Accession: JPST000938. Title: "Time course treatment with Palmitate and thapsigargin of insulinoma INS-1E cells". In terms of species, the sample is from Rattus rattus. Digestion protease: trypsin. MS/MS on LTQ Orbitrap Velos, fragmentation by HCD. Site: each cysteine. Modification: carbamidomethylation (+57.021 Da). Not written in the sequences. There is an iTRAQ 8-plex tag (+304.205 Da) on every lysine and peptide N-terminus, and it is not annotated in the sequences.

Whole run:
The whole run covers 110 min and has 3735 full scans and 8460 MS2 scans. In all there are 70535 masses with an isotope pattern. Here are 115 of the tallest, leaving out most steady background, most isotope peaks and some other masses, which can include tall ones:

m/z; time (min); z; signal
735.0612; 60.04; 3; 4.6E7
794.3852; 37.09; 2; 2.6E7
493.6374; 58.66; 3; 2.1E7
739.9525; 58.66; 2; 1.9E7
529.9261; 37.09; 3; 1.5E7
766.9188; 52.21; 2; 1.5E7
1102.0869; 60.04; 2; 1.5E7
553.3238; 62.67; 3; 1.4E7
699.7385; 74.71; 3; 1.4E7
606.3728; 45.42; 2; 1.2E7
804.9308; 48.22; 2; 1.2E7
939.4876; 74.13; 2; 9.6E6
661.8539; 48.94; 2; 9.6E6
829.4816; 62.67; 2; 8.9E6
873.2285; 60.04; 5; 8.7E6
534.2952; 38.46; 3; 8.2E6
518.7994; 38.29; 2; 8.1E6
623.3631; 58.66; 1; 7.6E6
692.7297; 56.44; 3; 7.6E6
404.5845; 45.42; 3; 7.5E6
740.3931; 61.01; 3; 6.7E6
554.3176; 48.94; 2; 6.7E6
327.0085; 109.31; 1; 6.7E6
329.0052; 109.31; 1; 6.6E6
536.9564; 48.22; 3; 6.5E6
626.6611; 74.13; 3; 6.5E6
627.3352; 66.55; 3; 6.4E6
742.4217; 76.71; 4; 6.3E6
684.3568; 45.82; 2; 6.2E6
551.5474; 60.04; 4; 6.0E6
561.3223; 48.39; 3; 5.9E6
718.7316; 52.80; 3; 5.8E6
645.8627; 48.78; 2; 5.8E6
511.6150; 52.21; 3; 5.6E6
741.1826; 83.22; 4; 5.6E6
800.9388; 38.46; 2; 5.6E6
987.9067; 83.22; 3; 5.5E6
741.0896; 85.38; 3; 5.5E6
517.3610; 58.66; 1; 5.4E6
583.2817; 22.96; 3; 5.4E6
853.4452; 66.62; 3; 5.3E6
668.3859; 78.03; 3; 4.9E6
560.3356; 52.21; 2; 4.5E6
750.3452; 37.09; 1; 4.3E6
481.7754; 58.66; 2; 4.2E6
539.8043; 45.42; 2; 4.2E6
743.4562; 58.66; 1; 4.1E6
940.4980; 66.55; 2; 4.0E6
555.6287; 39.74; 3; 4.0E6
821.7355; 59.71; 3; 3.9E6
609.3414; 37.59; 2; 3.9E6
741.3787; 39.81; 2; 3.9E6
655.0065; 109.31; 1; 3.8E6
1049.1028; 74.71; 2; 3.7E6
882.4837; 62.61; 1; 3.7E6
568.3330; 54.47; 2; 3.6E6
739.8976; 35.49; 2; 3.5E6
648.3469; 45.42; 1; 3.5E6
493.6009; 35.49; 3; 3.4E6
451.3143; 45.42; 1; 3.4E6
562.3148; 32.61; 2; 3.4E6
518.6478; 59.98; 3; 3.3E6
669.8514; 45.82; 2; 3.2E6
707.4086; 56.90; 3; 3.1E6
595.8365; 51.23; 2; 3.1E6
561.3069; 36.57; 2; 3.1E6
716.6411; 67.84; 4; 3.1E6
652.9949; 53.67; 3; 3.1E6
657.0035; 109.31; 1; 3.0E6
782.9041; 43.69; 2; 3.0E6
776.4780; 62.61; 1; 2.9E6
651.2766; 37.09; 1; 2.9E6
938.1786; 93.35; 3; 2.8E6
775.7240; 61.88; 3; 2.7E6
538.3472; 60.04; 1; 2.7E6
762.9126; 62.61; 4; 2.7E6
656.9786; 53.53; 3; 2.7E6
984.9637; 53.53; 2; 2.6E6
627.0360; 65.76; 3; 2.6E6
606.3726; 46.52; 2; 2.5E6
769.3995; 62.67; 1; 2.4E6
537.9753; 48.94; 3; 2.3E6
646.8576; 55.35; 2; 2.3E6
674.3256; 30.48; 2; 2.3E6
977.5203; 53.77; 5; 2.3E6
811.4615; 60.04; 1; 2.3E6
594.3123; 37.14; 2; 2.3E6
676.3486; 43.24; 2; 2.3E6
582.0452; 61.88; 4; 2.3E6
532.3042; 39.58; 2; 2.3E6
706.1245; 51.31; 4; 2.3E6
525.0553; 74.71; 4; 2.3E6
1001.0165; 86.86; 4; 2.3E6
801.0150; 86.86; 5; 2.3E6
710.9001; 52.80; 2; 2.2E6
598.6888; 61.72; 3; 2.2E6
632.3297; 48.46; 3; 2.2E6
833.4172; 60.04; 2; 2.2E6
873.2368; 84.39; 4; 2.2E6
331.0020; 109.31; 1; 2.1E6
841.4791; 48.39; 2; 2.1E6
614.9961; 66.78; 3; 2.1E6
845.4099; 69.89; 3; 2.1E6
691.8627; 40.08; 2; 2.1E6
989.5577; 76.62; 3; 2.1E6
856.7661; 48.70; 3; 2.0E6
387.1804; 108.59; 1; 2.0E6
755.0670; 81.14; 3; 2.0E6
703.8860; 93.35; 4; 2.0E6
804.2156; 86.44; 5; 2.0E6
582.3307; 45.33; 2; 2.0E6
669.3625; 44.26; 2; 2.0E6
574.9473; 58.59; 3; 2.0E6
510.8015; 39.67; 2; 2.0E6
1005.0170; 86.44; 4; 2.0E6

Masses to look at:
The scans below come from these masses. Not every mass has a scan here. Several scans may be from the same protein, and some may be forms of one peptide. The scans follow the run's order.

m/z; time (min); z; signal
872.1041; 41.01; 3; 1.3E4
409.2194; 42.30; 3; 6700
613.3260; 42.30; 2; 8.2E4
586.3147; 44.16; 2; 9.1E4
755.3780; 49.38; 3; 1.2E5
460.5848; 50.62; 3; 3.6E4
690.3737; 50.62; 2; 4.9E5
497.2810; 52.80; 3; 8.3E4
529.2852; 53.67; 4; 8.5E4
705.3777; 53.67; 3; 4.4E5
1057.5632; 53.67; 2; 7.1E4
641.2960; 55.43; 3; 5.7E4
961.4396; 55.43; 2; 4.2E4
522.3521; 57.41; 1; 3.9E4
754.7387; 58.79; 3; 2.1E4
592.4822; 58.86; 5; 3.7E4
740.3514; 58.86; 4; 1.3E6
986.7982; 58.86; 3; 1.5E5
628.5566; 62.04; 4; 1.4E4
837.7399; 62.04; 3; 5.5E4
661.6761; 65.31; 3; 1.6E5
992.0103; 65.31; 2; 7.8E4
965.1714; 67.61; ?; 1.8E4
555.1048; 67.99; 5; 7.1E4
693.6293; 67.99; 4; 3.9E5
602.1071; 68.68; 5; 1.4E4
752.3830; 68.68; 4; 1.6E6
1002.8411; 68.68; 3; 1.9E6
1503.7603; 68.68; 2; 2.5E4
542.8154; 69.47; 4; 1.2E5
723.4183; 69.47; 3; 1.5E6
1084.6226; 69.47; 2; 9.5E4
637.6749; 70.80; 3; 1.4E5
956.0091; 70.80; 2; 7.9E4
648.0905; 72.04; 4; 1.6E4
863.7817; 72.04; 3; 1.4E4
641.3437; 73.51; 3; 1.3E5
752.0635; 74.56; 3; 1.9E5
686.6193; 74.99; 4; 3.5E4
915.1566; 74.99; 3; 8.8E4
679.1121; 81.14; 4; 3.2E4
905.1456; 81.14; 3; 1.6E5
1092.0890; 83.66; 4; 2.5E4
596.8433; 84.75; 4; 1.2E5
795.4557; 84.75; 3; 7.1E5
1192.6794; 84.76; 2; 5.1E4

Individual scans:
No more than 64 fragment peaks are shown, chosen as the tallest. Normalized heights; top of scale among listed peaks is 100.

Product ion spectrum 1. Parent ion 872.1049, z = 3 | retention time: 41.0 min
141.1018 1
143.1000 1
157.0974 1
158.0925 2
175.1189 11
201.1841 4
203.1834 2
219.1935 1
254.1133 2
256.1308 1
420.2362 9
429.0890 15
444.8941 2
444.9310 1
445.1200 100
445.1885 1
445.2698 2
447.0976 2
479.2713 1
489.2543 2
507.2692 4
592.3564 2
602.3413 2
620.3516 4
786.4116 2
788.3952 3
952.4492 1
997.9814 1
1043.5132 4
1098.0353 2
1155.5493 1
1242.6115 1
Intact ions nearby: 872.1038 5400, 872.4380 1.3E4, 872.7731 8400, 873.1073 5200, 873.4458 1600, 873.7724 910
Assigned peaks: 175.1189 = y1 +R, 788.3952 = y7, 1043.5132 = y10 +PAS, 1242.6115 = y12 +AQ, 997.9814 = y19^2, 1098.0353 = y21^2 +SL, 420.2362 = b1 +D, 507.2692 = b2 +S, 620.3516 = b3 +L, 786.4116 = b12^2, 158.0925 = y1-NH3, 489.2543 = b2-H2O, 602.3413 = b3-H2O, 479.2713 = a2, 592.3564 = a3, 256.1308 = internal-PAS
Likeliest peptide: DSLPSGPREEAQPASPSSVQDR
How sure: 90%
Protein: MIA SH3 domain ER export factor 3 (Mia3, A0ABK0LMS4, Rattus norvegicus)

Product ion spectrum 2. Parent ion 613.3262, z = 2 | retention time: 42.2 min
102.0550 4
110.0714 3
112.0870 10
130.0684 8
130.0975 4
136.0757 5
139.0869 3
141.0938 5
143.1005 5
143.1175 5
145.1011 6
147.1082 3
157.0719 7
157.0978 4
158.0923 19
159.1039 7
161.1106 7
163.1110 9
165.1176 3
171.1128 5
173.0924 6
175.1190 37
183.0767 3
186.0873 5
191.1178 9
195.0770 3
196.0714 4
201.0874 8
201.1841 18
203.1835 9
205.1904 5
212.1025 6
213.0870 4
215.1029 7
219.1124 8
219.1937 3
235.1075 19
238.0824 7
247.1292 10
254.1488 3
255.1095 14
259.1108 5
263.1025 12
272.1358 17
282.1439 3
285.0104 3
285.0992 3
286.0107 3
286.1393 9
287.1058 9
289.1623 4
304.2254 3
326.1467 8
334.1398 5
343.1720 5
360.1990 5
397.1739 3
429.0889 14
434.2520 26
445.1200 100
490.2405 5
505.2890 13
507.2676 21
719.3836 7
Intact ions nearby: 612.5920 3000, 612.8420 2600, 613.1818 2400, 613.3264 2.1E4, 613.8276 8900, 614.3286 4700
Assigned peaks: 175.1190 = y1 +R, 289.1623 = y2 +N, 360.1990 = y3 +A, 507.2676 = y4 +F, 434.2520 = b1 +E, 505.2890 = b2 +A, 719.3836 = b4 +VD, 158.0923 = y1-NH3, 272.1358 = y2-NH3, 343.1720 = y3-NH3, 490.2405 = y4-NH3, 286.1393 = internal-AVD, 334.1398 = internal-DFA, 102.0550 = immonium E, 112.0870 = immonium R-NH3
Likeliest peptide: EAVDFANR
How sure: 99%
Protein: Dystonin (Dst, A0A8I5ZQD4, Rattus norvegicus)

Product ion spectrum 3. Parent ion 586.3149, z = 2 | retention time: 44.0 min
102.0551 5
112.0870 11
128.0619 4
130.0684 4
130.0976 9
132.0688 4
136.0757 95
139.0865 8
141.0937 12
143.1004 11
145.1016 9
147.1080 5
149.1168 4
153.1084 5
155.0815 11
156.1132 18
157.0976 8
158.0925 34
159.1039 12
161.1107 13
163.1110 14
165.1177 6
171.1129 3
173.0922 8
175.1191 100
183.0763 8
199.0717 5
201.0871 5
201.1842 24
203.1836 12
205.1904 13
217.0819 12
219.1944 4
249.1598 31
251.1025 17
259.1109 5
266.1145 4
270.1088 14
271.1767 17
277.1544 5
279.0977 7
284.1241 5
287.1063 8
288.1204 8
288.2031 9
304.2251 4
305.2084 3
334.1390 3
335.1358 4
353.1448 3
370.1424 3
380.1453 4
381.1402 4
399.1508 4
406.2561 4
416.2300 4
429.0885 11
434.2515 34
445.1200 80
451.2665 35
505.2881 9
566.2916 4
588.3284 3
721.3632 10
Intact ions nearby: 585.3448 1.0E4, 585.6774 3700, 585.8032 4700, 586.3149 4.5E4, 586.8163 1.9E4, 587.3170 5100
Assigned peaks: 175.1191 = y1 +R, 288.2031 = y2 +L, 451.2665 = y3 +Y, 566.2916 = y4 +D, 434.2515 = b1 +E, 505.2881 = b2 +A, 721.3632 = b4 +TD, 158.0925 = y1-NH3, 271.1767 = y2-NH3, 588.3284 = b3-H2O, 406.2561 = a1, 155.0815 = internal-AT-H2O, 173.0922 = internal-AT, 199.0717 = internal-TD-H2O, 217.0819 = internal-TD, 249.1598 = internal-YL-CO, 251.1025 = internal-DY-CO, 270.1088 = internal-ATD-H2O, 277.1544 = internal-YL, 279.0977 = internal-DY, 288.1204 = internal-ATD, 380.1453 = internal-TDY, 102.0551 = immonium E, 112.0870 = immonium R-NH3, 136.0757 = immonium Y, 305.2084 = intact tag
Likeliest peptide: EATDYLR
How sure: 99%
Protein: Dystonin (Dst, A0A8I5ZQD4, Rattus norvegicus)

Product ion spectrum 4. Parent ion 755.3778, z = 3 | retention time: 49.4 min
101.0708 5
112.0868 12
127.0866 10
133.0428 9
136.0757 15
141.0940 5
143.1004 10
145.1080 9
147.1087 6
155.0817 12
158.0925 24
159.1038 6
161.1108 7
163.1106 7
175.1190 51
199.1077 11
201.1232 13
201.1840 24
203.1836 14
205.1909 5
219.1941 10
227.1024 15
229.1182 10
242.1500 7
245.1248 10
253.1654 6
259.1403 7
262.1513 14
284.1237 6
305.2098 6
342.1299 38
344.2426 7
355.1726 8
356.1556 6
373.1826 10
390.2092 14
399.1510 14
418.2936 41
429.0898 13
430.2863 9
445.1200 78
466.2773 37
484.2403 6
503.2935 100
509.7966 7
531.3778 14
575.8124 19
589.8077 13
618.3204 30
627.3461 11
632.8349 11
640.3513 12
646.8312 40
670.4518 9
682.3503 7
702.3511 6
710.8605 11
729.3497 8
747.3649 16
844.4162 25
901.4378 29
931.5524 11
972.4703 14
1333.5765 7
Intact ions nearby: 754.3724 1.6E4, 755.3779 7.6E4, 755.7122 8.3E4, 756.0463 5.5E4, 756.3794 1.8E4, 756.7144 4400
Assigned peaks: 175.1190 = y1 +R, 262.1513 = y2 +S, 390.2092 = y3 +Q, 503.2935 = y4 +I, 618.3204 = y5 +D, 747.3649 = y6 +E, 844.4162 = y7 +P, 901.4378 = y8 +G, 972.4703 = y9 +A, 1333.5765 = y12 +SCN, 418.2936 = b1 +L, 531.3778 = b2 +L, 344.2426 = b3^2 +R, 931.5524 = b5 +ED, 466.2773 = b5^2, 509.7966 = b6^2 +S, 589.8077 = b7^2 +C, 646.8312 = b8^2 +N, 682.3503 = b9^2 +A, 710.8605 = b10^2 +G, 158.0925 = y1-NH3, 245.1248 = y2-NH3, 373.1826 = y3-NH3, 729.3497 = y6-H2O, 670.4518 = b3-NH3, 702.3511 = b10-NH3^2, 127.0866 = internal-GP-CO, 155.0817 = internal-GP, 199.1077 = internal-PE-CO, 201.1232 = internal-DI-CO, 227.1024 = internal-PE, 229.1182 = internal-DI, 242.1500 = internal-IQ, 284.1237 = internal-GPE, 342.1299 = internal-PED, 399.1510 = internal-GPED, 101.0708 = immonium Q, 112.0868 = immonium R-NH3, 133.0428 = immonium C(cam), 305.2098 = intact tag
Likeliest peptide: LLREDSCNAGPEDIQSR
How sure: 99%
Protein: Muskelin (Mkln1, Q99PV3, Rattus norvegicus)

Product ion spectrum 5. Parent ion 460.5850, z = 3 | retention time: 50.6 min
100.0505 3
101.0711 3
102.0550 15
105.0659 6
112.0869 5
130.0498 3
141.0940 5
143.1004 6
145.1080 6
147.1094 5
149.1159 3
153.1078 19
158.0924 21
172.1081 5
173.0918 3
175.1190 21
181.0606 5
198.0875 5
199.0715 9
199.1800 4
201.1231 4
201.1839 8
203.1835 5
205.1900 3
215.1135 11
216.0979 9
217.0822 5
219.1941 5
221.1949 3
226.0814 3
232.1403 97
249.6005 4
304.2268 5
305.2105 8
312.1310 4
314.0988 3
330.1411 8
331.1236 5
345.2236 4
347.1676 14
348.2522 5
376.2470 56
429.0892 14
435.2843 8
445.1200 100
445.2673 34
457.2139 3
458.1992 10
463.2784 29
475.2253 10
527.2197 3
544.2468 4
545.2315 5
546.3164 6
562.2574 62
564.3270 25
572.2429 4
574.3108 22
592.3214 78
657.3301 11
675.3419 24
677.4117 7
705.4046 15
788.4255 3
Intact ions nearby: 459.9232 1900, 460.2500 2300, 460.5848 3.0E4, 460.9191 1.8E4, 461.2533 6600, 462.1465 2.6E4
Assigned peaks: 175.1190 = y1 +R, 232.1403 = y2 +G, 347.1676 = y3 +D, 475.2253 = y4 +Q, 562.2574 = y5 +S, 675.3419 = y6 +L, 788.4255 = y7 +L, 376.2470 = b1 +A, 463.2784 = b2 +S, 592.3214 = b3 +E, 705.4046 = b4 +L, 158.0924 = y1-NH3, 215.1135 = y2-NH3, 330.1411 = y3-NH3, 457.2139 = y4-H2O, 458.1992 = y4-NH3, 544.2468 = y5-H2O, 545.2315 = y5-NH3, 657.3301 = y6-H2O, 445.2673 = b2-H2O, 574.3108 = b3-H2O, 348.2522 = a1, 435.2843 = a2, 564.3270 = a3, 677.4117 = a4, 198.0875 = internal-SQ-H2O, 199.0715 = internal-SE-H2O, 201.1231 = internal-LS, 216.0979 = internal-SQ, 217.0822 = internal-SE, 331.1236 = internal-SQD, 101.0711 = immonium Q, 102.0550 = immonium E, 112.0869 = immonium R-NH3, 305.2105 = intact tag
Likeliest peptide: ASELLSQDGR
How sure: 99%
Protein: Serine/threonine-protein phosphatase 2A 56 kDa regulatory subunit (Ppp2r5c, A0A8I6A0C3, Rattus norvegicus)

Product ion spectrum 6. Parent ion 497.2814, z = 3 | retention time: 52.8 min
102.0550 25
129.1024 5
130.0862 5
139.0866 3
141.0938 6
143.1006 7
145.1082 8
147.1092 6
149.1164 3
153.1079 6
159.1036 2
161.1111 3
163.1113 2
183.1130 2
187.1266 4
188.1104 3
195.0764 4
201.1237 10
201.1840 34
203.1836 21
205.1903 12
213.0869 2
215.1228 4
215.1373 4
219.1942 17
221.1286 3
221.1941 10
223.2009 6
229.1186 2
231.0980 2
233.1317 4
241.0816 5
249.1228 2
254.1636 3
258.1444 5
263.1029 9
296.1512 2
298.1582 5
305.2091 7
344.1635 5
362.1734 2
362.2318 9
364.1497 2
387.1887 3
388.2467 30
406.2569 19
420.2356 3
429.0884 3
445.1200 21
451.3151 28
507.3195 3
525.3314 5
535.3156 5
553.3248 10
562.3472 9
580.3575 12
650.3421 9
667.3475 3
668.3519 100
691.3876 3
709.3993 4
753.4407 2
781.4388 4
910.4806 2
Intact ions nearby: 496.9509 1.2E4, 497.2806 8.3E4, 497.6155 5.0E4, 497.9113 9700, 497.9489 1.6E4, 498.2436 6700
Assigned peaks: 451.3151 = y1 +K, 580.3575 = y2 +E, 709.3993 = y3 +E, 406.2569 = b1 +T, 553.3248 = b2 +F, 668.3519 = b3 +D, 781.4388 = b4 +L, 910.4806 = b5 +E, 562.3472 = y2-H2O, 691.3876 = y3-H2O, 535.3156 = b2-H2O, 650.3421 = b3-H2O, 525.3314 = a2, 753.4407 = a4, 102.0550 = immonium E, 305.2091 = intact tag
Likeliest peptide: TFDLEEK
How sure: 50%
Competing matches: TFDIEEK (50%)
Protein: [histone H3]-dimethyl-L-lysine(36) demethylase (Kdm2a, A6HYX1, Rattus norvegicus)

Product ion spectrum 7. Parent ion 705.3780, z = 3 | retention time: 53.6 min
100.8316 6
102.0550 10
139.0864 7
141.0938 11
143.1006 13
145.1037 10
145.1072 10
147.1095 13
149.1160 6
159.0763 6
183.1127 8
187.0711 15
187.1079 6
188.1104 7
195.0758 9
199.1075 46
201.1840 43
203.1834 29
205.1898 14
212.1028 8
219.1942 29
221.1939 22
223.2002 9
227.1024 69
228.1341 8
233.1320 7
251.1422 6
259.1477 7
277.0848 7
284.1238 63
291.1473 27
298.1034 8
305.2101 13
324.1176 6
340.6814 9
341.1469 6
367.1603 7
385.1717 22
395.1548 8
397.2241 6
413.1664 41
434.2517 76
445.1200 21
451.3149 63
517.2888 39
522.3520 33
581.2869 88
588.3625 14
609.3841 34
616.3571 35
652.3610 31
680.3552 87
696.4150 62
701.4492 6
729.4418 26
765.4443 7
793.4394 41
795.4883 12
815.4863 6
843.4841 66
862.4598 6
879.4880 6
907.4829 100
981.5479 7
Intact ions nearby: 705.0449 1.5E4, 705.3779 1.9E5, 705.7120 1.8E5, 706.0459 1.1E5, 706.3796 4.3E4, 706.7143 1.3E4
Assigned peaks: 451.3149 = y1 +K, 522.3520 = y2 +A, 609.3841 = y3 +S, 696.4150 = y4 +S, 795.4883 = y5 +V, 981.5479 = y7 +GE, 434.2517 = b1 +E, 581.2869 = b2 +M[+15.9949], 680.3552 = b3 +V, 793.4394 = b4 +L, 907.4829 = b5 +N, 517.2888 = b2-CH4SO, 616.3571 = b3-CH4SO, 729.4418 = b4-CH4SO, 843.4841 = b5-CH4SO, 652.3610 = a3, 765.4443 = a4, 879.4880 = a5, 159.0763 = internal-SA, 187.0711 = internal-EG, 187.1079 = internal-VS, 199.1075 = internal-PE-CO, 212.1028 = internal-NP, 227.1024 = internal-PE, 228.1341 = internal-LN, 284.1238 = internal-PEG, 341.1469 = internal-NPE, 413.1664 = internal-PEGE, 102.0550 = immonium E, 305.2101 = intact tag
Likeliest peptide: EM[+15.9949]VLNPEGEVSSAK
How sure: 99%
Protein: RNA-binding protein 12 (Rbm12, A0A9K3Y8G9, Rattus norvegicus)

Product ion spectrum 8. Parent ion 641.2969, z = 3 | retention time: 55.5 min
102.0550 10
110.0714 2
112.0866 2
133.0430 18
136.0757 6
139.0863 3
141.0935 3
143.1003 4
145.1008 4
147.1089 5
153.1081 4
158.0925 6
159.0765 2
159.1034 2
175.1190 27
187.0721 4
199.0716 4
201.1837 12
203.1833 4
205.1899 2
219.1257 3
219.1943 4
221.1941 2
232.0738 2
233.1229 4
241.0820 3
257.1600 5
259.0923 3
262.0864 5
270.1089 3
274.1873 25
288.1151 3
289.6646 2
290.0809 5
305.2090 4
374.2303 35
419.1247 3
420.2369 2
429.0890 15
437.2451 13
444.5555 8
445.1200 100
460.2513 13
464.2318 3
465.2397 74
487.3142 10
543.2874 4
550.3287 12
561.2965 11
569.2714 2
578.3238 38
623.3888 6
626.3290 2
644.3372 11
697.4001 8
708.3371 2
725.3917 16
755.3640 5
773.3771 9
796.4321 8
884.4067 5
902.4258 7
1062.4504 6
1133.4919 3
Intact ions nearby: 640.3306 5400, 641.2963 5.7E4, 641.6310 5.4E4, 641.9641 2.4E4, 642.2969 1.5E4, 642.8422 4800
Assigned peaks: 175.1190 = y1 +R, 274.1873 = y2 +V, 460.2513 = y4 +GE, 561.2965 = y5 +T, 708.3371 = y6 +M[+15.9949], 465.2397 = b1 +C, 578.3238 = b2 +I, 725.3917 = b3 +F, 796.4321 = b4 +A, 158.0925 = y1-NH3, 257.1600 = y2-NH3, 543.2874 = y5-H2O, 644.3372 = y6-CH4SO, 773.3771 = y7-CH4SO, 902.4258 = y8-CH4SO, 1062.4504 = y9-CH4SO, 1133.4919 = y10-CH4SO, 437.2451 = a1, 550.3287 = a2, 697.4001 = a3, 159.0765 = internal-TG, 187.0721 = internal-GE, 232.0738 = internal-AC, 241.0820 = internal-EE-H2O, 259.0923 = internal-EE, 262.0864 = internal-CE-CO, 270.1089 = internal-TGE-H2O, 288.1151 = internal-TGE, 290.0809 = internal-CE, 419.1247 = internal-CEE, 102.0550 = immonium E, 112.0866 = immonium R-NH3, 133.0430 = immonium C(cam), 305.2090 = intact tag
Likeliest peptide: CIFACEEM[+15.9949]TGEVR
How sure: 99%
Protein: Inhibitor of nuclear factor kappa-B kinase subunit alpha (Chuk, A6JHE8, Rattus norvegicus)

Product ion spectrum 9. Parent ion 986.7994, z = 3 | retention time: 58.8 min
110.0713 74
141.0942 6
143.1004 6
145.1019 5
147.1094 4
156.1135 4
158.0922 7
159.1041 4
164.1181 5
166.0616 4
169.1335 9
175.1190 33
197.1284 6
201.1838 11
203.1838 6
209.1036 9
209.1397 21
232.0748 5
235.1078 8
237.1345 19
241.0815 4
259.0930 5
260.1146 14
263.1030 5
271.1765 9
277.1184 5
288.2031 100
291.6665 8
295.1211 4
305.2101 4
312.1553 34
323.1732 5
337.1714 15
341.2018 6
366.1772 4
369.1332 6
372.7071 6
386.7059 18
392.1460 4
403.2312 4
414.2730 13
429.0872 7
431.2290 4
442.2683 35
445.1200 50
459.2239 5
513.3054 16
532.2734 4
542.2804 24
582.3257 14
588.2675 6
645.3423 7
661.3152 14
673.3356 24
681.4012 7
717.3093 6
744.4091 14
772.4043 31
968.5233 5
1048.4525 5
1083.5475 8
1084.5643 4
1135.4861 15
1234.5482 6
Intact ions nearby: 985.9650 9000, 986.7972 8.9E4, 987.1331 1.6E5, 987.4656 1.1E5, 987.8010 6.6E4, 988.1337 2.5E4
Assigned peaks: 175.1190 = y1 +R, 288.2031 = y2 +I, 403.2312 = y3 +D, 532.2734 = y4 +E, 661.3152 = y5 +E, 1048.4525 = y9, 1135.4861 = y10 +S, 1234.5482 = y11 +V, 442.2683 = b1 +H, 513.3054 = b2 +A, 673.3356 = b3 +C, 337.1714 = b3^2, 772.4043 = b4 +V, 386.7059 = b4^2, 968.5233 = b6 +PV, 1083.5475 = b7 +D, 542.2804 = b7^2, 158.0922 = y1-NH3, 271.1765 = y2-NH3, 414.2730 = a1, 645.3423 = a3, 744.4091 = a4, 169.1335 = internal-VP-CO, 197.1284 = internal-VP, 209.1397 = internal-VH-CO, 232.0748 = internal-AC, 235.1078 = internal-DF-CO, 237.1345 = internal-VH, 241.0815 = internal-EE-H2O, 259.0930 = internal-EE, 263.1030 = internal-DF, 277.1184 = internal-FE, 312.1553 = internal-PVD, 366.1772 = internal-EVH, 392.1460 = internal-DFE, 459.2239 = internal-PVDF, 588.2675 = internal-PVDFE, 717.3093 = internal-PVDFEE, 110.0713 = immonium H, 305.2101 = intact tag, 1084.5643 = b7+i
Likeliest peptide: HACVPVDFEEVHVSSNADEEDIR
How sure: 99%
Protein: Isocitrate dehydrogenase [NAD] subunit gamma 1, mitochondrial (Idh3g, P41565, Rattus norvegicus)

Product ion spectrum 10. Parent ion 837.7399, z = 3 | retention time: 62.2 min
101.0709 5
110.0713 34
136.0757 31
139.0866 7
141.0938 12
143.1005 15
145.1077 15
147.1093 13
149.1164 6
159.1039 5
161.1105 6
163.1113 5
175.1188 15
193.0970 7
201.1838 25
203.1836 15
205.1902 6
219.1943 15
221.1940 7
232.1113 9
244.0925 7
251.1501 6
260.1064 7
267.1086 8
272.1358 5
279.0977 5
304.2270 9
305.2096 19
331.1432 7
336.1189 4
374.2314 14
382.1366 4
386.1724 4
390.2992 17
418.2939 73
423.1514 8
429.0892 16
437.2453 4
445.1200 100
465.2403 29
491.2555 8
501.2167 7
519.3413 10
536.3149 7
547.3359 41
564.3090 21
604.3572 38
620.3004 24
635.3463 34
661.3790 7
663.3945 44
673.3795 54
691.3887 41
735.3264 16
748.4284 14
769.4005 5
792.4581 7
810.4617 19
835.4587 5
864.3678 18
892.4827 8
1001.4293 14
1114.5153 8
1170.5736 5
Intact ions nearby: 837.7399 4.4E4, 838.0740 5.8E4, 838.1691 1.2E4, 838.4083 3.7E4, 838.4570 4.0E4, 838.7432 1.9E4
Assigned peaks: 175.1188 = y1 +R, 491.2555 = y4 +TTN, 620.3004 = y5 +E, 735.3264 = y6 +D, 864.3678 = y7 +E, 1001.4293 = y8 +H, 501.2167 = y8^2, 1114.5153 = y9 +L, 465.2403 = b1 +C, 564.3090 = b2 +V, 635.3463 = b3 +A, 748.4284 = b4 +L, 835.4587 = b5 +S, 892.4827 = b6 +G, 1170.5736 = b8 +YD, 272.1358 = y2-NH3, 437.2453 = a1, 536.3149 = a2, 336.1189 = internal-GYD, 382.1366 = internal-HED, 423.1514 = internal-SGYD, 101.0709 = immonium Q, 110.0713 = immonium H, 136.0757 = immonium Y, 305.2096 = intact tag
Likeliest peptide: CVALSGYDQVLHEDETTNR
How sure: 99%
Protein: Guanine nucleotide-binding protein G(o) subunit alpha (Gnao1, P59215, Rattus norvegicus)

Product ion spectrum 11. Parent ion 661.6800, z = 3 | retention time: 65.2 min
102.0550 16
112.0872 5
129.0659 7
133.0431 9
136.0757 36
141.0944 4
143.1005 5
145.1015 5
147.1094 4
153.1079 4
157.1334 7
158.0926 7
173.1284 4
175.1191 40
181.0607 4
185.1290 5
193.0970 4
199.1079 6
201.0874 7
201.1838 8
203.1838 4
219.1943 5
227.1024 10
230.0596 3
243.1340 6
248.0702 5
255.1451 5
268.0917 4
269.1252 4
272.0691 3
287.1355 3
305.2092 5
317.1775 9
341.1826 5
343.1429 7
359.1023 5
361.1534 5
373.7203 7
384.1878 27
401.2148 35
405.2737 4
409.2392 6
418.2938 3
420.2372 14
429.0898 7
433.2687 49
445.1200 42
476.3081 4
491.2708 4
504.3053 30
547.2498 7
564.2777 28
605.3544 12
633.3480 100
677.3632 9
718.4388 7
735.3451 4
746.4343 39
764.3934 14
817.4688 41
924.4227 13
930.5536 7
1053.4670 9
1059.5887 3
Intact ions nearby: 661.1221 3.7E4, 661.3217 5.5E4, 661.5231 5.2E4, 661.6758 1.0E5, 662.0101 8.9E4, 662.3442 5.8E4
Assigned peaks: 175.1191 = y1 +R, 401.2148 = y3 +PE, 564.2777 = y4 +Y, 677.3632 = y5 +I, 764.3934 = y6 +S, 924.4227 = y7 +C, 1053.4670 = y8 +E, 433.2687 = b1 +Q, 504.3053 = b2 +A, 633.3480 = b3 +E, 746.4343 = b4 +I, 817.4688 = b5 +A, 930.5536 = b6 +I, 1059.5887 = b7 +E, 158.0926 = y1-NH3, 287.1355 = y2-NH3, 384.1878 = y3-NH3, 547.2498 = y4-NH3, 405.2737 = a1, 476.3081 = a2, 605.3544 = a3, 718.4388 = a4, 157.1334 = internal-IA-CO, 185.1290 = internal-IA, 199.1079 = internal-PE-CO, 201.0874 = internal-AE, 227.1024 = internal-PE, 230.0596 = internal-CS-H2O, 243.1340 = internal-EI, 248.0702 = internal-CS, 343.1429 = internal-CSI-H2O, 361.1534 = internal-CSI, 102.0550 = immonium E, 112.0872 = immonium R-NH3, 133.0431 = immonium C(cam), 136.0757 = immonium Y, 305.2092 = intact tag
Likeliest peptide: QAEIAIECSIYPER
How sure: 90%
Protein: Phosphatidylinositol 4-kinase type 2-alpha (Pi4k2a, Q99M64, Rattus norvegicus)

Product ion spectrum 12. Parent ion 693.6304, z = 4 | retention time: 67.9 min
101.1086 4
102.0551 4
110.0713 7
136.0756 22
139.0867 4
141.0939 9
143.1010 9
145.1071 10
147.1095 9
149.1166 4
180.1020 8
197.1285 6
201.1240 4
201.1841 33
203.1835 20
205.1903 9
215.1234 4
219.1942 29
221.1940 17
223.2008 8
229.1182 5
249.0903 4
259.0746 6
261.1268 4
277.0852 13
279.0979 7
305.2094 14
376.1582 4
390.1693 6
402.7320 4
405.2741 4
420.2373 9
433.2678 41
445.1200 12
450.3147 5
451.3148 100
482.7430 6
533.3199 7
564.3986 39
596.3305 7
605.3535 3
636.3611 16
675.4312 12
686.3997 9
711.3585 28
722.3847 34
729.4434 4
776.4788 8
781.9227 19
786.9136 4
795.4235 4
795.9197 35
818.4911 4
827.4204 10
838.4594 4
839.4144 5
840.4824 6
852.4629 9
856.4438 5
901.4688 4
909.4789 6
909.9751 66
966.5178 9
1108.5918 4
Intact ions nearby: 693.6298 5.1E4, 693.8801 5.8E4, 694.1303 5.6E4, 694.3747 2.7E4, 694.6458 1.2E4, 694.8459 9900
Assigned peaks: 451.3148 = y1 +K, 564.3986 = y2 +L, 840.4824 = y4 +M[+15.9949]E, 433.2678 = b1 +Q, 596.3305 = b2 +Y, 711.3585 = b3 +D, 839.4144 = b5 +AG, 636.3611 = b6^2 +K, 722.3847 = b8^2 +DG, 795.9197 = b9^2 +F, 852.4629 = b10^2 +I, 909.9751 = b11^2 +D, 966.5178 = b12^2 +L, 675.4312 = y3-H2O, 776.4788 = y4-CH4SO, 786.9136 = b9-H2O^2, 901.4688 = b11-NH3^2, 405.2741 = a1, 201.1240 = internal-ID-CO, 229.1182 = internal-ID, 249.0903 = internal-M[+15.9949]E-CO, 259.0746 = internal-M[+15.9949]E-H2O, 261.1268 = internal-LM[+15.9949], 277.0852 = internal-M[+15.9949]E, 279.0979 = internal-YD, 376.1582 = internal-DLM[+15.9949], 390.1693 = internal-LM[+15.9949]E, 605.3535 = internal-GKD, 102.0551 = immonium E, 136.0756 = immonium Y, 305.2094 = intact tag
Likeliest peptide: QYDAGKDGFIDLM[+15.9949]ELK
How sure: 99%
Protein: EF-hand domain-containing protein D2 (Efhd2, Q4FZY0, Rattus norvegicus)

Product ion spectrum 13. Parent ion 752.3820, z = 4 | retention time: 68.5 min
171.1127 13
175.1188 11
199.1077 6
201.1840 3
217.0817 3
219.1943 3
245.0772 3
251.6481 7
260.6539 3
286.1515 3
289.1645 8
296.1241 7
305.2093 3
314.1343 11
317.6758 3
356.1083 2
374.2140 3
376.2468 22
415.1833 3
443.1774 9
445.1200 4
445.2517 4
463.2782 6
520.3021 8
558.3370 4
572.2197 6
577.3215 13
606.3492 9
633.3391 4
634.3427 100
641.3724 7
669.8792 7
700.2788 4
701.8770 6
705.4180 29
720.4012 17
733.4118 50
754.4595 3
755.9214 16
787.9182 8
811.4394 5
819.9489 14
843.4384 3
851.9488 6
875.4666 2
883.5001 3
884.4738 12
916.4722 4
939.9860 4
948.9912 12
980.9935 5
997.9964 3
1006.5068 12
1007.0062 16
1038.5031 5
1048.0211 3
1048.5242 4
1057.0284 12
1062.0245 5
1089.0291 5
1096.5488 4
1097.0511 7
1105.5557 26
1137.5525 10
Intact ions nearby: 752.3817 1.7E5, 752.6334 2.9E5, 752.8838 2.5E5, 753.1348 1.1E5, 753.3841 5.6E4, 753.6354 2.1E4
Assigned peaks: 175.1188 = y1 +R, 374.2140 = y3 +AQ, 445.2517 = y4 +A, 558.3370 = y5 +I, 701.8770 = y12^2, 787.9182 = y14^2 +AT, 851.9488 = y15^2 +Q, 916.4722 = y16^2 +E, 980.9935 = y17^2 +E, 1038.5031 = y18^2 +D, 1089.0291 = y19^2 +T, 1137.5525 = y20^2 +P, 376.2468 = b1 +A, 463.2782 = b2 +S, 520.3021 = b3 +G, 577.3215 = b4 +G, 634.3427 = b5 +G, 733.4118 = b6 +V, 286.1515 = y2-NH3, 641.3724 = y6-CH4SO, 754.4595 = y7-CH4SO, 883.5001 = y8-CH4SO, 669.8792 = y12-CH4SO^2, 755.9214 = y14-CH4SO^2, 819.9489 = y15-CH4SO^2, 843.4384 = y15-NH3^2, 884.4738 = y16-CH4SO^2, 948.9912 = y17-CH4SO^2, 1006.5068 = y18-CH4SO^2, 1057.0284 = y19-CH4SO^2, 1105.5557 = y20-CH4SO^2, 606.3492 = a5, 705.4180 = a6, 171.1127 = internal-GL, 199.1077 = internal-PT, 217.0817 = internal-TD, 245.0772 = internal-DE, 296.1241 = internal-PTD-H2O, 314.1343 = internal-PTD, 443.1774 = internal-PTDE, 572.2197 = internal-PTDEE, 700.2788 = internal-PTDEEQ, 305.2093 = intact tag, 1007.0062 = y18-CH4SO^2+i
Likeliest peptide: ASGGGVPTDEEQATGLEREIM[+15.9949]IAAQR
How sure: 99%
Protein: Cytochrome c oxidase subunit 5B, mitochondrial (Cox5b, P12075, Rattus norvegicus)

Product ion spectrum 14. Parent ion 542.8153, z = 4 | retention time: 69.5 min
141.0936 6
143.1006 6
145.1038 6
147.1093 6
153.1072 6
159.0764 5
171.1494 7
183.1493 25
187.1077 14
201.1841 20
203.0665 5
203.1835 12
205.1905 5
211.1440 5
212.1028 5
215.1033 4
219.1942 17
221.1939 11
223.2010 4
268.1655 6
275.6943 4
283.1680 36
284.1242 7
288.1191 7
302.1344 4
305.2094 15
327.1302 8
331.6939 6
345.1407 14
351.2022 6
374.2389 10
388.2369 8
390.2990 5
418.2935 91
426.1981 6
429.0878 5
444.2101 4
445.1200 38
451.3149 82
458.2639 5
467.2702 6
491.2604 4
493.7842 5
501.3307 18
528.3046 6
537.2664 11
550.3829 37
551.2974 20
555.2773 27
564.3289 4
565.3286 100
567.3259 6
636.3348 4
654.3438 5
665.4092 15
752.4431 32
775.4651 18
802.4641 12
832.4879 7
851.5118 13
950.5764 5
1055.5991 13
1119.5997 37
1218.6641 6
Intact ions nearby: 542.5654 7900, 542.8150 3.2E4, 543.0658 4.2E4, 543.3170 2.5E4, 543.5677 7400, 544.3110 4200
Assigned peaks: 451.3149 = y1 +K, 550.3829 = y2 +V, 275.6943 = y2^2, 665.4092 = y3 +D, 752.4431 = y4 +S, 851.5118 = y5 +V, 950.5764 = y6 +V, 802.4641 = y13^2, 418.2935 = b1 +L, 565.3286 = b2 +M[+15.9949], 775.4651 = b4 +PL, 832.4879 = b5 +G, 1119.5997 = b8 +TAD, 1218.6641 = b9 +V, 501.3307 = b2-CH4SO, 1055.5991 = b8-CH4SO, 390.2990 = a1, 159.0764 = internal-GT, 183.1493 = internal-PL-CO, 187.1077 = internal-VS, 203.0665 = internal-SD, 211.1440 = internal-PL, 215.1033 = internal-DV, 268.1655 = internal-PLG, 284.1242 = internal-VSD-H2O, 288.1191 = internal-TAD, 302.1344 = internal-VSD, 345.1407 = internal-GTAD, 555.2773 = internal-PLGTAD, 305.2094 = intact tag
Likeliest peptide: LM[+15.9949]PLGTADVVVSDVK
How sure: 99%
Protein: Multivesicular body subunit 12A (Mvb12a, Q6P777, Rattus norvegicus)

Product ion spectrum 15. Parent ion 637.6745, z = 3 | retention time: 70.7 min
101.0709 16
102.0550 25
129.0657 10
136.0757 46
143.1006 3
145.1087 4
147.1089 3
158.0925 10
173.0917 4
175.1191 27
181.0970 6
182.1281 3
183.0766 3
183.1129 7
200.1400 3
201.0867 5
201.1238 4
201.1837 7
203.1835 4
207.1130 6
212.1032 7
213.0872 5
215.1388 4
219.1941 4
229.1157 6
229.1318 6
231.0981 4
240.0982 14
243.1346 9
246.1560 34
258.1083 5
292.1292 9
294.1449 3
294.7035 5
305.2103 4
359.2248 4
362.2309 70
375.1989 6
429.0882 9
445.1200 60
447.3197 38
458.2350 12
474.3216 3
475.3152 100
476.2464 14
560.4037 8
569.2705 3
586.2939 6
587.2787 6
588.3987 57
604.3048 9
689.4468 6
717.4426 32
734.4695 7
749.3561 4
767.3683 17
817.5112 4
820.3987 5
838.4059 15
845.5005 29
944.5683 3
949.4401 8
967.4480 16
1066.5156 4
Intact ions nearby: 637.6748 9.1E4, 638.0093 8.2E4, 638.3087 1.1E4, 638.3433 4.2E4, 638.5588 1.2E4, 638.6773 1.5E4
Assigned peaks: 175.1191 = y1 +R, 246.1560 = y2 +A, 375.1989 = y3 +E, 476.2464 = y4 +T, 604.3048 = y5 +Q, 767.3683 = y6 +Y, 838.4059 = y7 +A, 967.4480 = y8 +E, 1066.5156 = y9 +V, 362.2309 = b1 +G, 475.3152 = b2 +I, 588.3987 = b3 +L, 717.4426 = b4 +E, 845.5005 = b5 +Q, 944.5683 = b6 +V, 158.0925 = y1-NH3, 229.1318 = y2-NH3, 458.2350 = y4-H2O, 586.2939 = y5-H2O, 587.2787 = y5-NH3, 294.1449 = y5-NH3^2, 749.3561 = y6-H2O, 820.3987 = y7-H2O, 949.4401 = y8-H2O, 447.3197 = a2, 560.4037 = a3, 689.4468 = a4, 817.5112 = a5, 173.0917 = internal-EA-CO, 183.0766 = internal-EA-H2O, 201.0867 = internal-EA, 201.1238 = internal-VE-CO, 213.0872 = internal-TE-H2O, 215.1388 = internal-LE-CO, 229.1157 = internal-VE, 231.0981 = internal-TE, 240.0982 = internal-EQ-H2O, 243.1346 = internal-LE, 258.1083 = internal-EQ, 292.1292 = internal-YQ, 101.0709 = immonium Q, 102.0550 = immonium E, 136.0757 = immonium Y, 305.2103 = intact tag
Likeliest peptide: GILEQVEAYQTEAR
How sure: 99%
Protein: [histone H3]-trimethyl-L-lysine(4) demethylase (Kdm5c, A0ABK0LYB6, Rattus norvegicus)

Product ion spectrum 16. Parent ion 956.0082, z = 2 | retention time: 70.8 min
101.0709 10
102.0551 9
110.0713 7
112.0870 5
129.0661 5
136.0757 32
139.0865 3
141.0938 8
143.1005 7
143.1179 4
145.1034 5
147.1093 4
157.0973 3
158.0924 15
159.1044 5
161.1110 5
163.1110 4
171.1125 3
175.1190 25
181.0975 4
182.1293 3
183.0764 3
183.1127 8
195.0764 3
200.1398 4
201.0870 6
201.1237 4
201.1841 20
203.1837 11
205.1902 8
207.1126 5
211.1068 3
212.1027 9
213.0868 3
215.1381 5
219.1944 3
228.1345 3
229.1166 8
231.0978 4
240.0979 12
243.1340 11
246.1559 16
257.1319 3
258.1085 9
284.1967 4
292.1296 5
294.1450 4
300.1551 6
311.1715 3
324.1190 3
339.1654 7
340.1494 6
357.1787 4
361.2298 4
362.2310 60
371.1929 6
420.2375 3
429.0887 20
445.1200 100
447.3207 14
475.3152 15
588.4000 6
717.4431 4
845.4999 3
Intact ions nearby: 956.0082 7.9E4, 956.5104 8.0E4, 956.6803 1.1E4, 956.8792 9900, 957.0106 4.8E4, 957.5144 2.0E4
Same neutral mass as scan 15, at another charge and at about the same time. Shared peaks include that scan's b1, b2, b3, b4, b5, y1 and y2.
Assigned peaks: 175.1190 = y1 +R, 246.1559 = y2 +A, 362.2310 = b1 +G, 475.3152 = b2 +I, 588.4000 = b3 +L, 717.4431 = b4 +E, 845.4999 = b5 +Q, 158.0924 = y1-NH3, 447.3207 = a2, 300.1551 = internal-VEA, 339.1654 = internal-EQV-H2O, 357.1787 = internal-EQV, 371.1929 = internal-LEQ, 101.0709 = immonium Q, 102.0551 = immonium E, 112.0870 = immonium R-NH3, 136.0757 = immonium Y
Likeliest peptide: GILEQVEAYQTEAR
How sure: 99%
Protein: [histone H3]-trimethyl-L-lysine(4) demethylase (Kdm5c, A0ABK0LYB6, Rattus norvegicus)

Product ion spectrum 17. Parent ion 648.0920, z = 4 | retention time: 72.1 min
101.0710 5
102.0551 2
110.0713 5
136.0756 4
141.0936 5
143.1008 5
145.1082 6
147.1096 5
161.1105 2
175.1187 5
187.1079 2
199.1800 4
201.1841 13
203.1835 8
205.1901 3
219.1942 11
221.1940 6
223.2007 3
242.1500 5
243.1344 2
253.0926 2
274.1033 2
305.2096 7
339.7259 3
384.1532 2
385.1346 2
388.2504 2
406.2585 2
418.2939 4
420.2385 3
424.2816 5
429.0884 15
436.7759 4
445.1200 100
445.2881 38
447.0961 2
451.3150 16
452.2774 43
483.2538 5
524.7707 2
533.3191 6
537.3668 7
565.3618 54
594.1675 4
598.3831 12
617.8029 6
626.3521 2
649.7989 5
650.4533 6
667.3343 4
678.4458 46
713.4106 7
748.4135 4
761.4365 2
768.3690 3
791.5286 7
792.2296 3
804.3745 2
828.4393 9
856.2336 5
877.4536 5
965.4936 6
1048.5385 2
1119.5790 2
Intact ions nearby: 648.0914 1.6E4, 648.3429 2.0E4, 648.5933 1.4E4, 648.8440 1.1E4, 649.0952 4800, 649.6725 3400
Assigned peaks: 451.3150 = y1 +K, 598.3831 = y2 +F, 713.4106 = y3 +D, 828.4393 = y4 +D, 965.4936 = y5 +H, 483.2538 = y5^2, 649.7989 = y8^2 +GEM[+15.9949], 452.2774 = b1 +F, 565.3618 = b2 +I, 678.4458 = b3 +L, 791.5286 = b4 +I, 1048.5385 = y6-CH4SO, 617.8029 = y8-CH4SO^2, 424.2816 = a1, 537.3668 = a2, 650.4533 = a3, 242.1500 = internal-IQ, 253.0926 = internal-HD, 274.1033 = internal-ASD, 101.0710 = immonium Q, 102.0551 = immonium E, 110.0713 = immonium H, 305.2096 = intact tag
Likeliest peptide: FILIQASDVGEM[+15.9949]HDDFK
How sure: 99%
Protein: Gasdermin A (Gsdma, D3ZA32, Rattus norvegicus)

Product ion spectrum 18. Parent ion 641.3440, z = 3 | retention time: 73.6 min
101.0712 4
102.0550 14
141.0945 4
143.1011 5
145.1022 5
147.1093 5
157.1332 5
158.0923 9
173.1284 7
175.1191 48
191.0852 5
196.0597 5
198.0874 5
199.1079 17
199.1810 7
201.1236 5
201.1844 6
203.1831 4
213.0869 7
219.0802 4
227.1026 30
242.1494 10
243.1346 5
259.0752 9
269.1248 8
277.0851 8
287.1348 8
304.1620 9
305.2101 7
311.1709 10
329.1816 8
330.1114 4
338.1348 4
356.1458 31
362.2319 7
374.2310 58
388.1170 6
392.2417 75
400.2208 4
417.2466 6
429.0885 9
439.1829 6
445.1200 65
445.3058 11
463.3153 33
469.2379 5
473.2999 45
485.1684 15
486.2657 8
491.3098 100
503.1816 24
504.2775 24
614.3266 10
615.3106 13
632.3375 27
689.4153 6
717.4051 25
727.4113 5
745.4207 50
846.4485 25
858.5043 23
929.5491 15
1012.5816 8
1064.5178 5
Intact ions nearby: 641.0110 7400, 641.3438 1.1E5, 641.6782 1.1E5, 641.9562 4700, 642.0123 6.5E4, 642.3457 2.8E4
Assigned peaks: 175.1191 = y1 +R, 304.1620 = y2 +E, 417.2466 = y3 +L, 504.2775 = y4 +S, 632.3375 = y5 +Q, 745.4207 = y6 +L, 858.5043 = y7 +L, 929.5491 = y8 +A, 392.2417 = b1 +S, 491.3098 = b2 +V, 717.4051 = b4 +PE, 846.4485 = b5 +E, 1064.5178 = b7 +M[+15.9949]A, 158.0923 = y1-NH3, 287.1348 = y2-NH3, 400.2208 = y3-NH3, 486.2657 = y4-H2O, 614.3266 = y5-H2O, 615.3106 = y5-NH3, 727.4113 = y6-H2O, 1012.5816 = y9-CH4SO, 473.2999 = b2-H2O, 463.3153 = a2, 689.4153 = a4, 173.1284 = internal-SL-CO, 191.0852 = internal-M[+15.9949]A-CO, 199.1079 = internal-PE-CO, 201.1236 = internal-SL, 219.0802 = internal-M[+15.9949]A, 227.1026 = internal-PE, 242.1494 = internal-LQ, 243.1346 = internal-LE, 259.0752 = internal-EM[+15.9949]-H2O, 277.0851 = internal-EM[+15.9949], 311.1709 = internal-LQS-H2O, 329.1816 = internal-LQS, 338.1348 = internal-PEE-H2O, 356.1458 = internal-PEE, 503.1816 = internal-PEEM[+15.9949], 101.0712 = immonium Q, 102.0550 = immonium E, 305.2101 = intact tag
Likeliest peptide: SVPEEM[+15.9949]ALLQSLER
How sure: 99%
Protein: Leucine rich repeat containing 40 (Lrrc40, A0A8I6GL58, Rattus norvegicus)

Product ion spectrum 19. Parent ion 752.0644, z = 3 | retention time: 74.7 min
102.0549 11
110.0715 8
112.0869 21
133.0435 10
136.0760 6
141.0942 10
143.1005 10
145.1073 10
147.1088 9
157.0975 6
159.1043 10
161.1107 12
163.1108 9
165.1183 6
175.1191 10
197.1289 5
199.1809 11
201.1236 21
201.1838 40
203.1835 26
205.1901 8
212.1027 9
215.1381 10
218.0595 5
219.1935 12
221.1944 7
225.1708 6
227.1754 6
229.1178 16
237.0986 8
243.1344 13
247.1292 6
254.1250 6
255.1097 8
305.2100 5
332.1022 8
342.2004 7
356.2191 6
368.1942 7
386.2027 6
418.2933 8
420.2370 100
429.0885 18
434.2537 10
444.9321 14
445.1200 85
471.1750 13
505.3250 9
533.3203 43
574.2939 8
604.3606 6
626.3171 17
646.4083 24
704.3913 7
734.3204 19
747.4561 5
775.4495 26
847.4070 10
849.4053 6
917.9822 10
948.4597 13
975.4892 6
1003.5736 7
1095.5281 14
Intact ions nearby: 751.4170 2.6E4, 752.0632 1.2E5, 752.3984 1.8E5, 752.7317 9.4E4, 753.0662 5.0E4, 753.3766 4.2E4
Assigned peaks: 247.1292 = y2 +ID, 574.2939 = y5 +GNR, 734.3204 = y6 +C, 847.4070 = y7 +I, 948.4597 = y8 +T, 1095.5281 = y9 +F, 626.3171 = y10^2 +R, 917.9822 = y15^2, 420.2370 = b1 +D, 533.3203 = b2 +L, 646.4083 = b3 +L, 775.4495 = b4 +E, 1003.5736 = b6 +ID, 704.3913 = b9^2 +RFT, 229.1178 = y2-H2O, 386.2027 = y3-NH3, 505.3250 = a2, 747.4561 = a4, 332.1022 = internal-CGN, 356.2191 = internal-LLE, 102.0549 = immonium E, 112.0869 = immonium R-NH3, 133.0435 = immonium C(cam), 305.2100 = intact tag
Likeliest peptide: DLLEIDRFTICGNRID
How sure: 99%
Protein: Transmembrane anterior posterior transformation 1 (Tapt1, A0A8I6A632, Rattus norvegicus)

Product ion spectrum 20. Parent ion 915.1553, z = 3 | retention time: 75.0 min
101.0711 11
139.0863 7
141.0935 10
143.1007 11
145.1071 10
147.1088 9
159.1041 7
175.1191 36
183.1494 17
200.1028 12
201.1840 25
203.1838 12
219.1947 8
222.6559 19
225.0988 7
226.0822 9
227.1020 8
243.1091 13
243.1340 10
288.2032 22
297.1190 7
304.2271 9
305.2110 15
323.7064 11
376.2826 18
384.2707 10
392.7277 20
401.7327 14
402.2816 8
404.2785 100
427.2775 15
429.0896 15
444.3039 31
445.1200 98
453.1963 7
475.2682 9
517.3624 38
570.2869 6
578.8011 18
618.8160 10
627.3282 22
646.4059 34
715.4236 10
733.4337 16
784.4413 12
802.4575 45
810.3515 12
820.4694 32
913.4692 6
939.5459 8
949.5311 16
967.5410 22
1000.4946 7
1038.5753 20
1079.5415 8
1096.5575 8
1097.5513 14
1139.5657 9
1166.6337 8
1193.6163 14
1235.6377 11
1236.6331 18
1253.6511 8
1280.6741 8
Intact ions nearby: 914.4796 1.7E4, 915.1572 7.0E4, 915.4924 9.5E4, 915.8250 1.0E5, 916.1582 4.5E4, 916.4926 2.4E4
Assigned peaks: 175.1191 = y1 +R, 288.2032 = y2 +L, 444.3039 = y3 +R, 222.6559 = y3^2, 578.8011 = y9^2, 1253.6511 = y10 +P, 627.3282 = y10^2, 404.2785 = b1 +V, 517.3624 = b2 +L, 646.4059 = b3 +E, 733.4337 = b4 +S, 820.4694 = b5 +S, 967.5410 = b6 +F, 1038.5753 = b7 +A, 1166.6337 = b8 +Q, 1280.6741 = b9 +N, 427.2775 = y3-NH3, 913.4692 = y7-NH3, 1139.5657 = y9-NH3, 570.2869 = y9-NH3^2, 1235.6377 = y10-H2O, 1236.6331 = y10-NH3, 618.8160 = y10-NH3^2, 715.4236 = b4-H2O, 802.4575 = b5-H2O, 949.5311 = b6-H2O, 376.2826 = a1, 939.5459 = a6, 200.1028 = internal-AQ, 227.1020 = internal-PE, 243.1091 = internal-QN, 243.1340 = internal-LE, 453.1963 = internal-PPEE, 101.0711 = immonium Q, 305.2110 = intact tag
Likeliest peptide: VLESSFAQNPLPPEEELDRLR
How sure: 99%
Protein: Zinc fingers and homeoboxes protein 3 (Zhx3, Q80Z36, Rattus norvegicus)

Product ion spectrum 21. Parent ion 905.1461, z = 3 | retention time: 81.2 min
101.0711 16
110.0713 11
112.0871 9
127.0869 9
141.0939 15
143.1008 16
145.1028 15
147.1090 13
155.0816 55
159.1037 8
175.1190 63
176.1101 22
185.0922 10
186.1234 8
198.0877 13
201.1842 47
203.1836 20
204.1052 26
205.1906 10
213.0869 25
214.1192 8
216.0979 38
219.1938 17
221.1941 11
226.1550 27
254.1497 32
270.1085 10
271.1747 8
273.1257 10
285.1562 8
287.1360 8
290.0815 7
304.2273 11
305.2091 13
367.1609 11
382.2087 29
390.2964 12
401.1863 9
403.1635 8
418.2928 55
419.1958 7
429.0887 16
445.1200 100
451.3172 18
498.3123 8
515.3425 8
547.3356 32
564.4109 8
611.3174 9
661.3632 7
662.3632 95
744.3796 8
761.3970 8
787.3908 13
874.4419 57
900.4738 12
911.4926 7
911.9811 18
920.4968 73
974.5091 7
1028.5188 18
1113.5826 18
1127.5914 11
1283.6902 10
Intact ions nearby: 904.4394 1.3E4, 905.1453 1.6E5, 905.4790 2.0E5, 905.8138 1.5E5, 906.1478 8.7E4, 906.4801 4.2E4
Assigned peaks: 175.1190 = y1 +R, 515.3425 = y4 +LAR, 920.4968 = y17^2, 418.2928 = b1 +L, 547.3356 = b2 +E, 662.3632 = b3 +D, 874.4419 = b5 +PD, 1028.5188 = b7 +PG, 1127.5914 = b8 +V, 498.3123 = y4-NH3, 787.3908 = y6-NH3, 900.4738 = y7-NH3, 1113.5826 = y9-NH3, 1283.6902 = y11-NH3, 911.4926 = y17-H2O^2, 911.9811 = y17-NH3^2, 390.2964 = a1, 254.1497 = internal-PGV, 270.1085 = internal-DPG, 285.1562 = internal-GVQ, 287.1360 = internal-QSA, 367.1609 = internal-PDPG, 382.2087 = internal-PGVQ, 403.1635 = internal-ICE, 101.0711 = immonium Q, 112.0871 = immonium R-NH3, 305.2091 = intact tag
Likeliest peptide: LEDPDPGVQSAAVNVICELARR
How sure: 90%
Protein: AP-3 complex subunit delta-1 (Ap3d1, F7F0K5, Rattus norvegicus)

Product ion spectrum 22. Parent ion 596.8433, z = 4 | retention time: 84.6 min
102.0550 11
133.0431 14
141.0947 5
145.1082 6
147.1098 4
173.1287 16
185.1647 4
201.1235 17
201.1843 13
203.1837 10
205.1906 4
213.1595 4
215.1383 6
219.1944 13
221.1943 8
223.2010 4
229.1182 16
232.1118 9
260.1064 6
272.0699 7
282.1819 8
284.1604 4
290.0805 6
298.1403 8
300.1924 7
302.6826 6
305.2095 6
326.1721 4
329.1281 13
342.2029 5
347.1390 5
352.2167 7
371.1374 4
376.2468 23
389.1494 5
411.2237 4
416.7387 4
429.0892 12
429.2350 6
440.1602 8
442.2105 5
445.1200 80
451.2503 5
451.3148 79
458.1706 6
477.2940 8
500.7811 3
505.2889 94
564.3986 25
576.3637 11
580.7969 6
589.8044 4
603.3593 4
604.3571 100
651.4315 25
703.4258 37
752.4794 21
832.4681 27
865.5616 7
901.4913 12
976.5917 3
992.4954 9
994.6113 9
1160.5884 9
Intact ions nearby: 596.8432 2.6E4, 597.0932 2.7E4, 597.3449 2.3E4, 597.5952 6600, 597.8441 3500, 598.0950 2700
Assigned peaks: 451.3148 = y1 +K, 564.3986 = y2 +L, 651.4315 = y3 +S, 752.4794 = y4 +T, 865.5616 = y5 +L, 994.6113 = y6 +E, 376.2468 = b1 +A, 505.2889 = b2 +E, 604.3571 = b3 +V, 703.4258 = b4 +V, 832.4681 = b5 +E, 992.4954 = b6 +C, 976.5917 = y6-H2O, 1160.5884 = b8-H2O, 477.2940 = a2, 576.3637 = a3, 173.1287 = internal-SL-CO, 185.1647 = internal-LV-CO, 201.1235 = internal-SL, 213.1595 = internal-LV, 215.1383 = internal-LT, 229.1182 = internal-EV, 232.1118 = internal-CV-CO, 260.1064 = internal-CV, 272.0699 = internal-EC-H2O, 282.1819 = internal-VSL-H2O, 290.0805 = internal-EC, 300.1924 = internal-VSL, 329.1281 = internal-CVS-H2O, 342.2029 = internal-LVE, 347.1390 = internal-CVS, 371.1374 = internal-VEC-H2O, 389.1494 = internal-VEC, 429.2350 = internal-SLVE, 102.0550 = immonium E, 133.0431 = immonium C(cam), 305.2095 = intact tag
Likeliest peptide: AEVVECVSLVELTSLK
How sure: 99%
Protein: Adenine phosphoribosyltransferase (Aprt, P36972, Rattus norvegicus)

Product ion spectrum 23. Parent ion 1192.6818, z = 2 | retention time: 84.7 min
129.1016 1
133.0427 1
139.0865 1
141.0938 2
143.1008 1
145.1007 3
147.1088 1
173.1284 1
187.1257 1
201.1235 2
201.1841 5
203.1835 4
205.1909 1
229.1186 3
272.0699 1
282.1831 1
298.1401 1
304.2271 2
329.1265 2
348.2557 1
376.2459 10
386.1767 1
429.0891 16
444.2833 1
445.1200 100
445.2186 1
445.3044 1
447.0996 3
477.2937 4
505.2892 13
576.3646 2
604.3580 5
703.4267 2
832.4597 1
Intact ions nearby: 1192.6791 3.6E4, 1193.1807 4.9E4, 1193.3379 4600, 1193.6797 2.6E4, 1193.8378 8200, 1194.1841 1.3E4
Same neutral mass as scan 22, in a different charge state and at about the same time. Recurring here: scan 22's b1, b2, b3, b4 and b5.
Assigned peaks: 376.2459 = b1 +A, 505.2892 = b2 +E, 604.3580 = b3 +V, 703.4267 = b4 +V, 832.4597 = b5 +E, 348.2557 = a1, 477.2937 = a2, 576.3646 = a3, 133.0427 = immonium C(cam)
Likeliest peptide: AEVVECVSLVELTSLK
How sure: 90%
Protein: Adenine phosphoribosyltransferase (Aprt, P36972, Rattus norvegicus)

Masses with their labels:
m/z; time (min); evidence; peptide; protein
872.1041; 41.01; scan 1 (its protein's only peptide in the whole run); DSLPSGPREEAQPASPSSVQDR; Mia3 (rests on one peptide)
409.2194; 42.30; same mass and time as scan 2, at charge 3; EAVDFANR; Dst
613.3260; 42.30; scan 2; EAVDFANR; Dst
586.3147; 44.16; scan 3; EATDYLR; Dst
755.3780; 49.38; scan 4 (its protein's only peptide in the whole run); LLREDSCNAGPEDIQSR; Mkln1 (rests on one peptide)
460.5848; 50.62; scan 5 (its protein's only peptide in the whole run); ASELLSQDGR; Ppp2r5c (rests on one peptide)
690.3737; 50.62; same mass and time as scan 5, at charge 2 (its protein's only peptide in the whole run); ASELLSQDGR; Ppp2r5c (rests on one peptide)
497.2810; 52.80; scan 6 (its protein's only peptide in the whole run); TFDLEEK (I or L uncertain); Kdm2a (rests on one peptide)
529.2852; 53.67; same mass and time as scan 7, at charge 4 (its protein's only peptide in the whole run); EM[+15.9949]VLNPEGEVSSAK; Rbm12 (rests on one peptide)
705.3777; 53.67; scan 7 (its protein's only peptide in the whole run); EM[+15.9949]VLNPEGEVSSAK; Rbm12 (rests on one peptide)
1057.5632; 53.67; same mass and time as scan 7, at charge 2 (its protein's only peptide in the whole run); EM[+15.9949]VLNPEGEVSSAK; Rbm12 (rests on one peptide)
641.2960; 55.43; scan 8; CIFACEEM[+15.9949]TGEVR; Chuk
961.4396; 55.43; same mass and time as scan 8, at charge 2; CIFACEEM[+15.9949]TGEVR; Chuk
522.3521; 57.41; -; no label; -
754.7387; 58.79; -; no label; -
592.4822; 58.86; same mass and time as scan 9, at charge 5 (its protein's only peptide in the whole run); HACVPVDFEEVHVSSNADEEDIR; Idh3g (rests on one peptide)
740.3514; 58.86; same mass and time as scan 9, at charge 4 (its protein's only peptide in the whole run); HACVPVDFEEVHVSSNADEEDIR; Idh3g (rests on one peptide)
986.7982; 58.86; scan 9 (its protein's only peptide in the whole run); HACVPVDFEEVHVSSNADEEDIR; Idh3g (rests on one peptide)
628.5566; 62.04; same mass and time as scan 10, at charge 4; CVALSGYDQVLHEDETTNR; Gnao1
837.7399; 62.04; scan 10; CVALSGYDQVLHEDETTNR; Gnao1
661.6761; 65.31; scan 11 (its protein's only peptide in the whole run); QAEIAIECSIYPER; Pi4k2a (rests on one peptide)
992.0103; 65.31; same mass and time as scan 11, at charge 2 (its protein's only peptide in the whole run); QAEIAIECSIYPER; Pi4k2a (rests on one peptide)
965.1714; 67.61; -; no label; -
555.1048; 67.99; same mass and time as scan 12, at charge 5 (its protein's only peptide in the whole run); QYDAGKDGFIDLM[+15.9949]ELK; Efhd2 (rests on one peptide)
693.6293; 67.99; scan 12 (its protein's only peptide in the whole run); QYDAGKDGFIDLM[+15.9949]ELK; Efhd2 (rests on one peptide)
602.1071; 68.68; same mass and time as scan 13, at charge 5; ASGGGVPTDEEQATGLEREIM[+15.9949]IAAQR; Cox5b
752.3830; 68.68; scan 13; ASGGGVPTDEEQATGLEREIM[+15.9949]IAAQR; Cox5b
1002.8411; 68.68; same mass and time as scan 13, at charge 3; ASGGGVPTDEEQATGLEREIM[+15.9949]IAAQR; Cox5b
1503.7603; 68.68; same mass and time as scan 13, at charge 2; ASGGGVPTDEEQATGLEREIM[+15.9949]IAAQR; Cox5b
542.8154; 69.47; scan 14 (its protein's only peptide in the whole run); LM[+15.9949]PLGTADVVVSDVK; Mvb12a (rests on one peptide)
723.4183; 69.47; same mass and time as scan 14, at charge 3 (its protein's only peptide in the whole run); LM[+15.9949]PLGTADVVVSDVK; Mvb12a (rests on one peptide)
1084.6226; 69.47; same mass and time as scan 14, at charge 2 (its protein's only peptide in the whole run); LM[+15.9949]PLGTADVVVSDVK; Mvb12a (rests on one peptide)
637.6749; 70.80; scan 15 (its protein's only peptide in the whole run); GILEQVEAYQTEAR; Kdm5c (rests on one peptide)
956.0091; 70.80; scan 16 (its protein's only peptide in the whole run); GILEQVEAYQTEAR; Kdm5c (rests on one peptide)
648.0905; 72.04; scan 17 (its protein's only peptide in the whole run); FILIQASDVGEM[+15.9949]HDDFK; Gsdma (rests on one peptide)
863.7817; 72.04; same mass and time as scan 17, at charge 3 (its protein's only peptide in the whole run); FILIQASDVGEM[+15.9949]HDDFK; Gsdma (rests on one peptide)
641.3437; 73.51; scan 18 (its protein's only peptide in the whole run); SVPEEM[+15.9949]ALLQSLER; Lrrc40 (rests on one peptide)
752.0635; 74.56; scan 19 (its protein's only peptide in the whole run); DLLEIDRFTICGNRID; Tapt1 (rests on one peptide)
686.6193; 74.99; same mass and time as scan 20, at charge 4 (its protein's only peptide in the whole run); VLESSFAQNPLPPEEELDRLR; Zhx3 (rests on one peptide)
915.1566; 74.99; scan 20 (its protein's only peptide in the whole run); VLESSFAQNPLPPEEELDRLR; Zhx3 (rests on one peptide)
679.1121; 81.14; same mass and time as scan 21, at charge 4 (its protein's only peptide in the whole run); LEDPDPGVQSAAVNVICELARR; Ap3d1 (rests on one peptide)
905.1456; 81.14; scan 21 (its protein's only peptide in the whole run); LEDPDPGVQSAAVNVICELARR; Ap3d1 (rests on one peptide)
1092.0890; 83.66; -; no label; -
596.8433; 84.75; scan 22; AEVVECVSLVELTSLK; Aprt
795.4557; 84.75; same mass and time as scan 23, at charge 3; AEVVECVSLVELTSLK; Aprt
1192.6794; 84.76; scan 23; AEVVECVSLVELTSLK; Aprt

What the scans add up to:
- Scans 2 and 3: 2 peptides of Dystonin (Dst, A0A8I5ZQD4, Rattus norvegicus). These scans cover residues 994-1000 and 1124-1131 of its 7701 residues.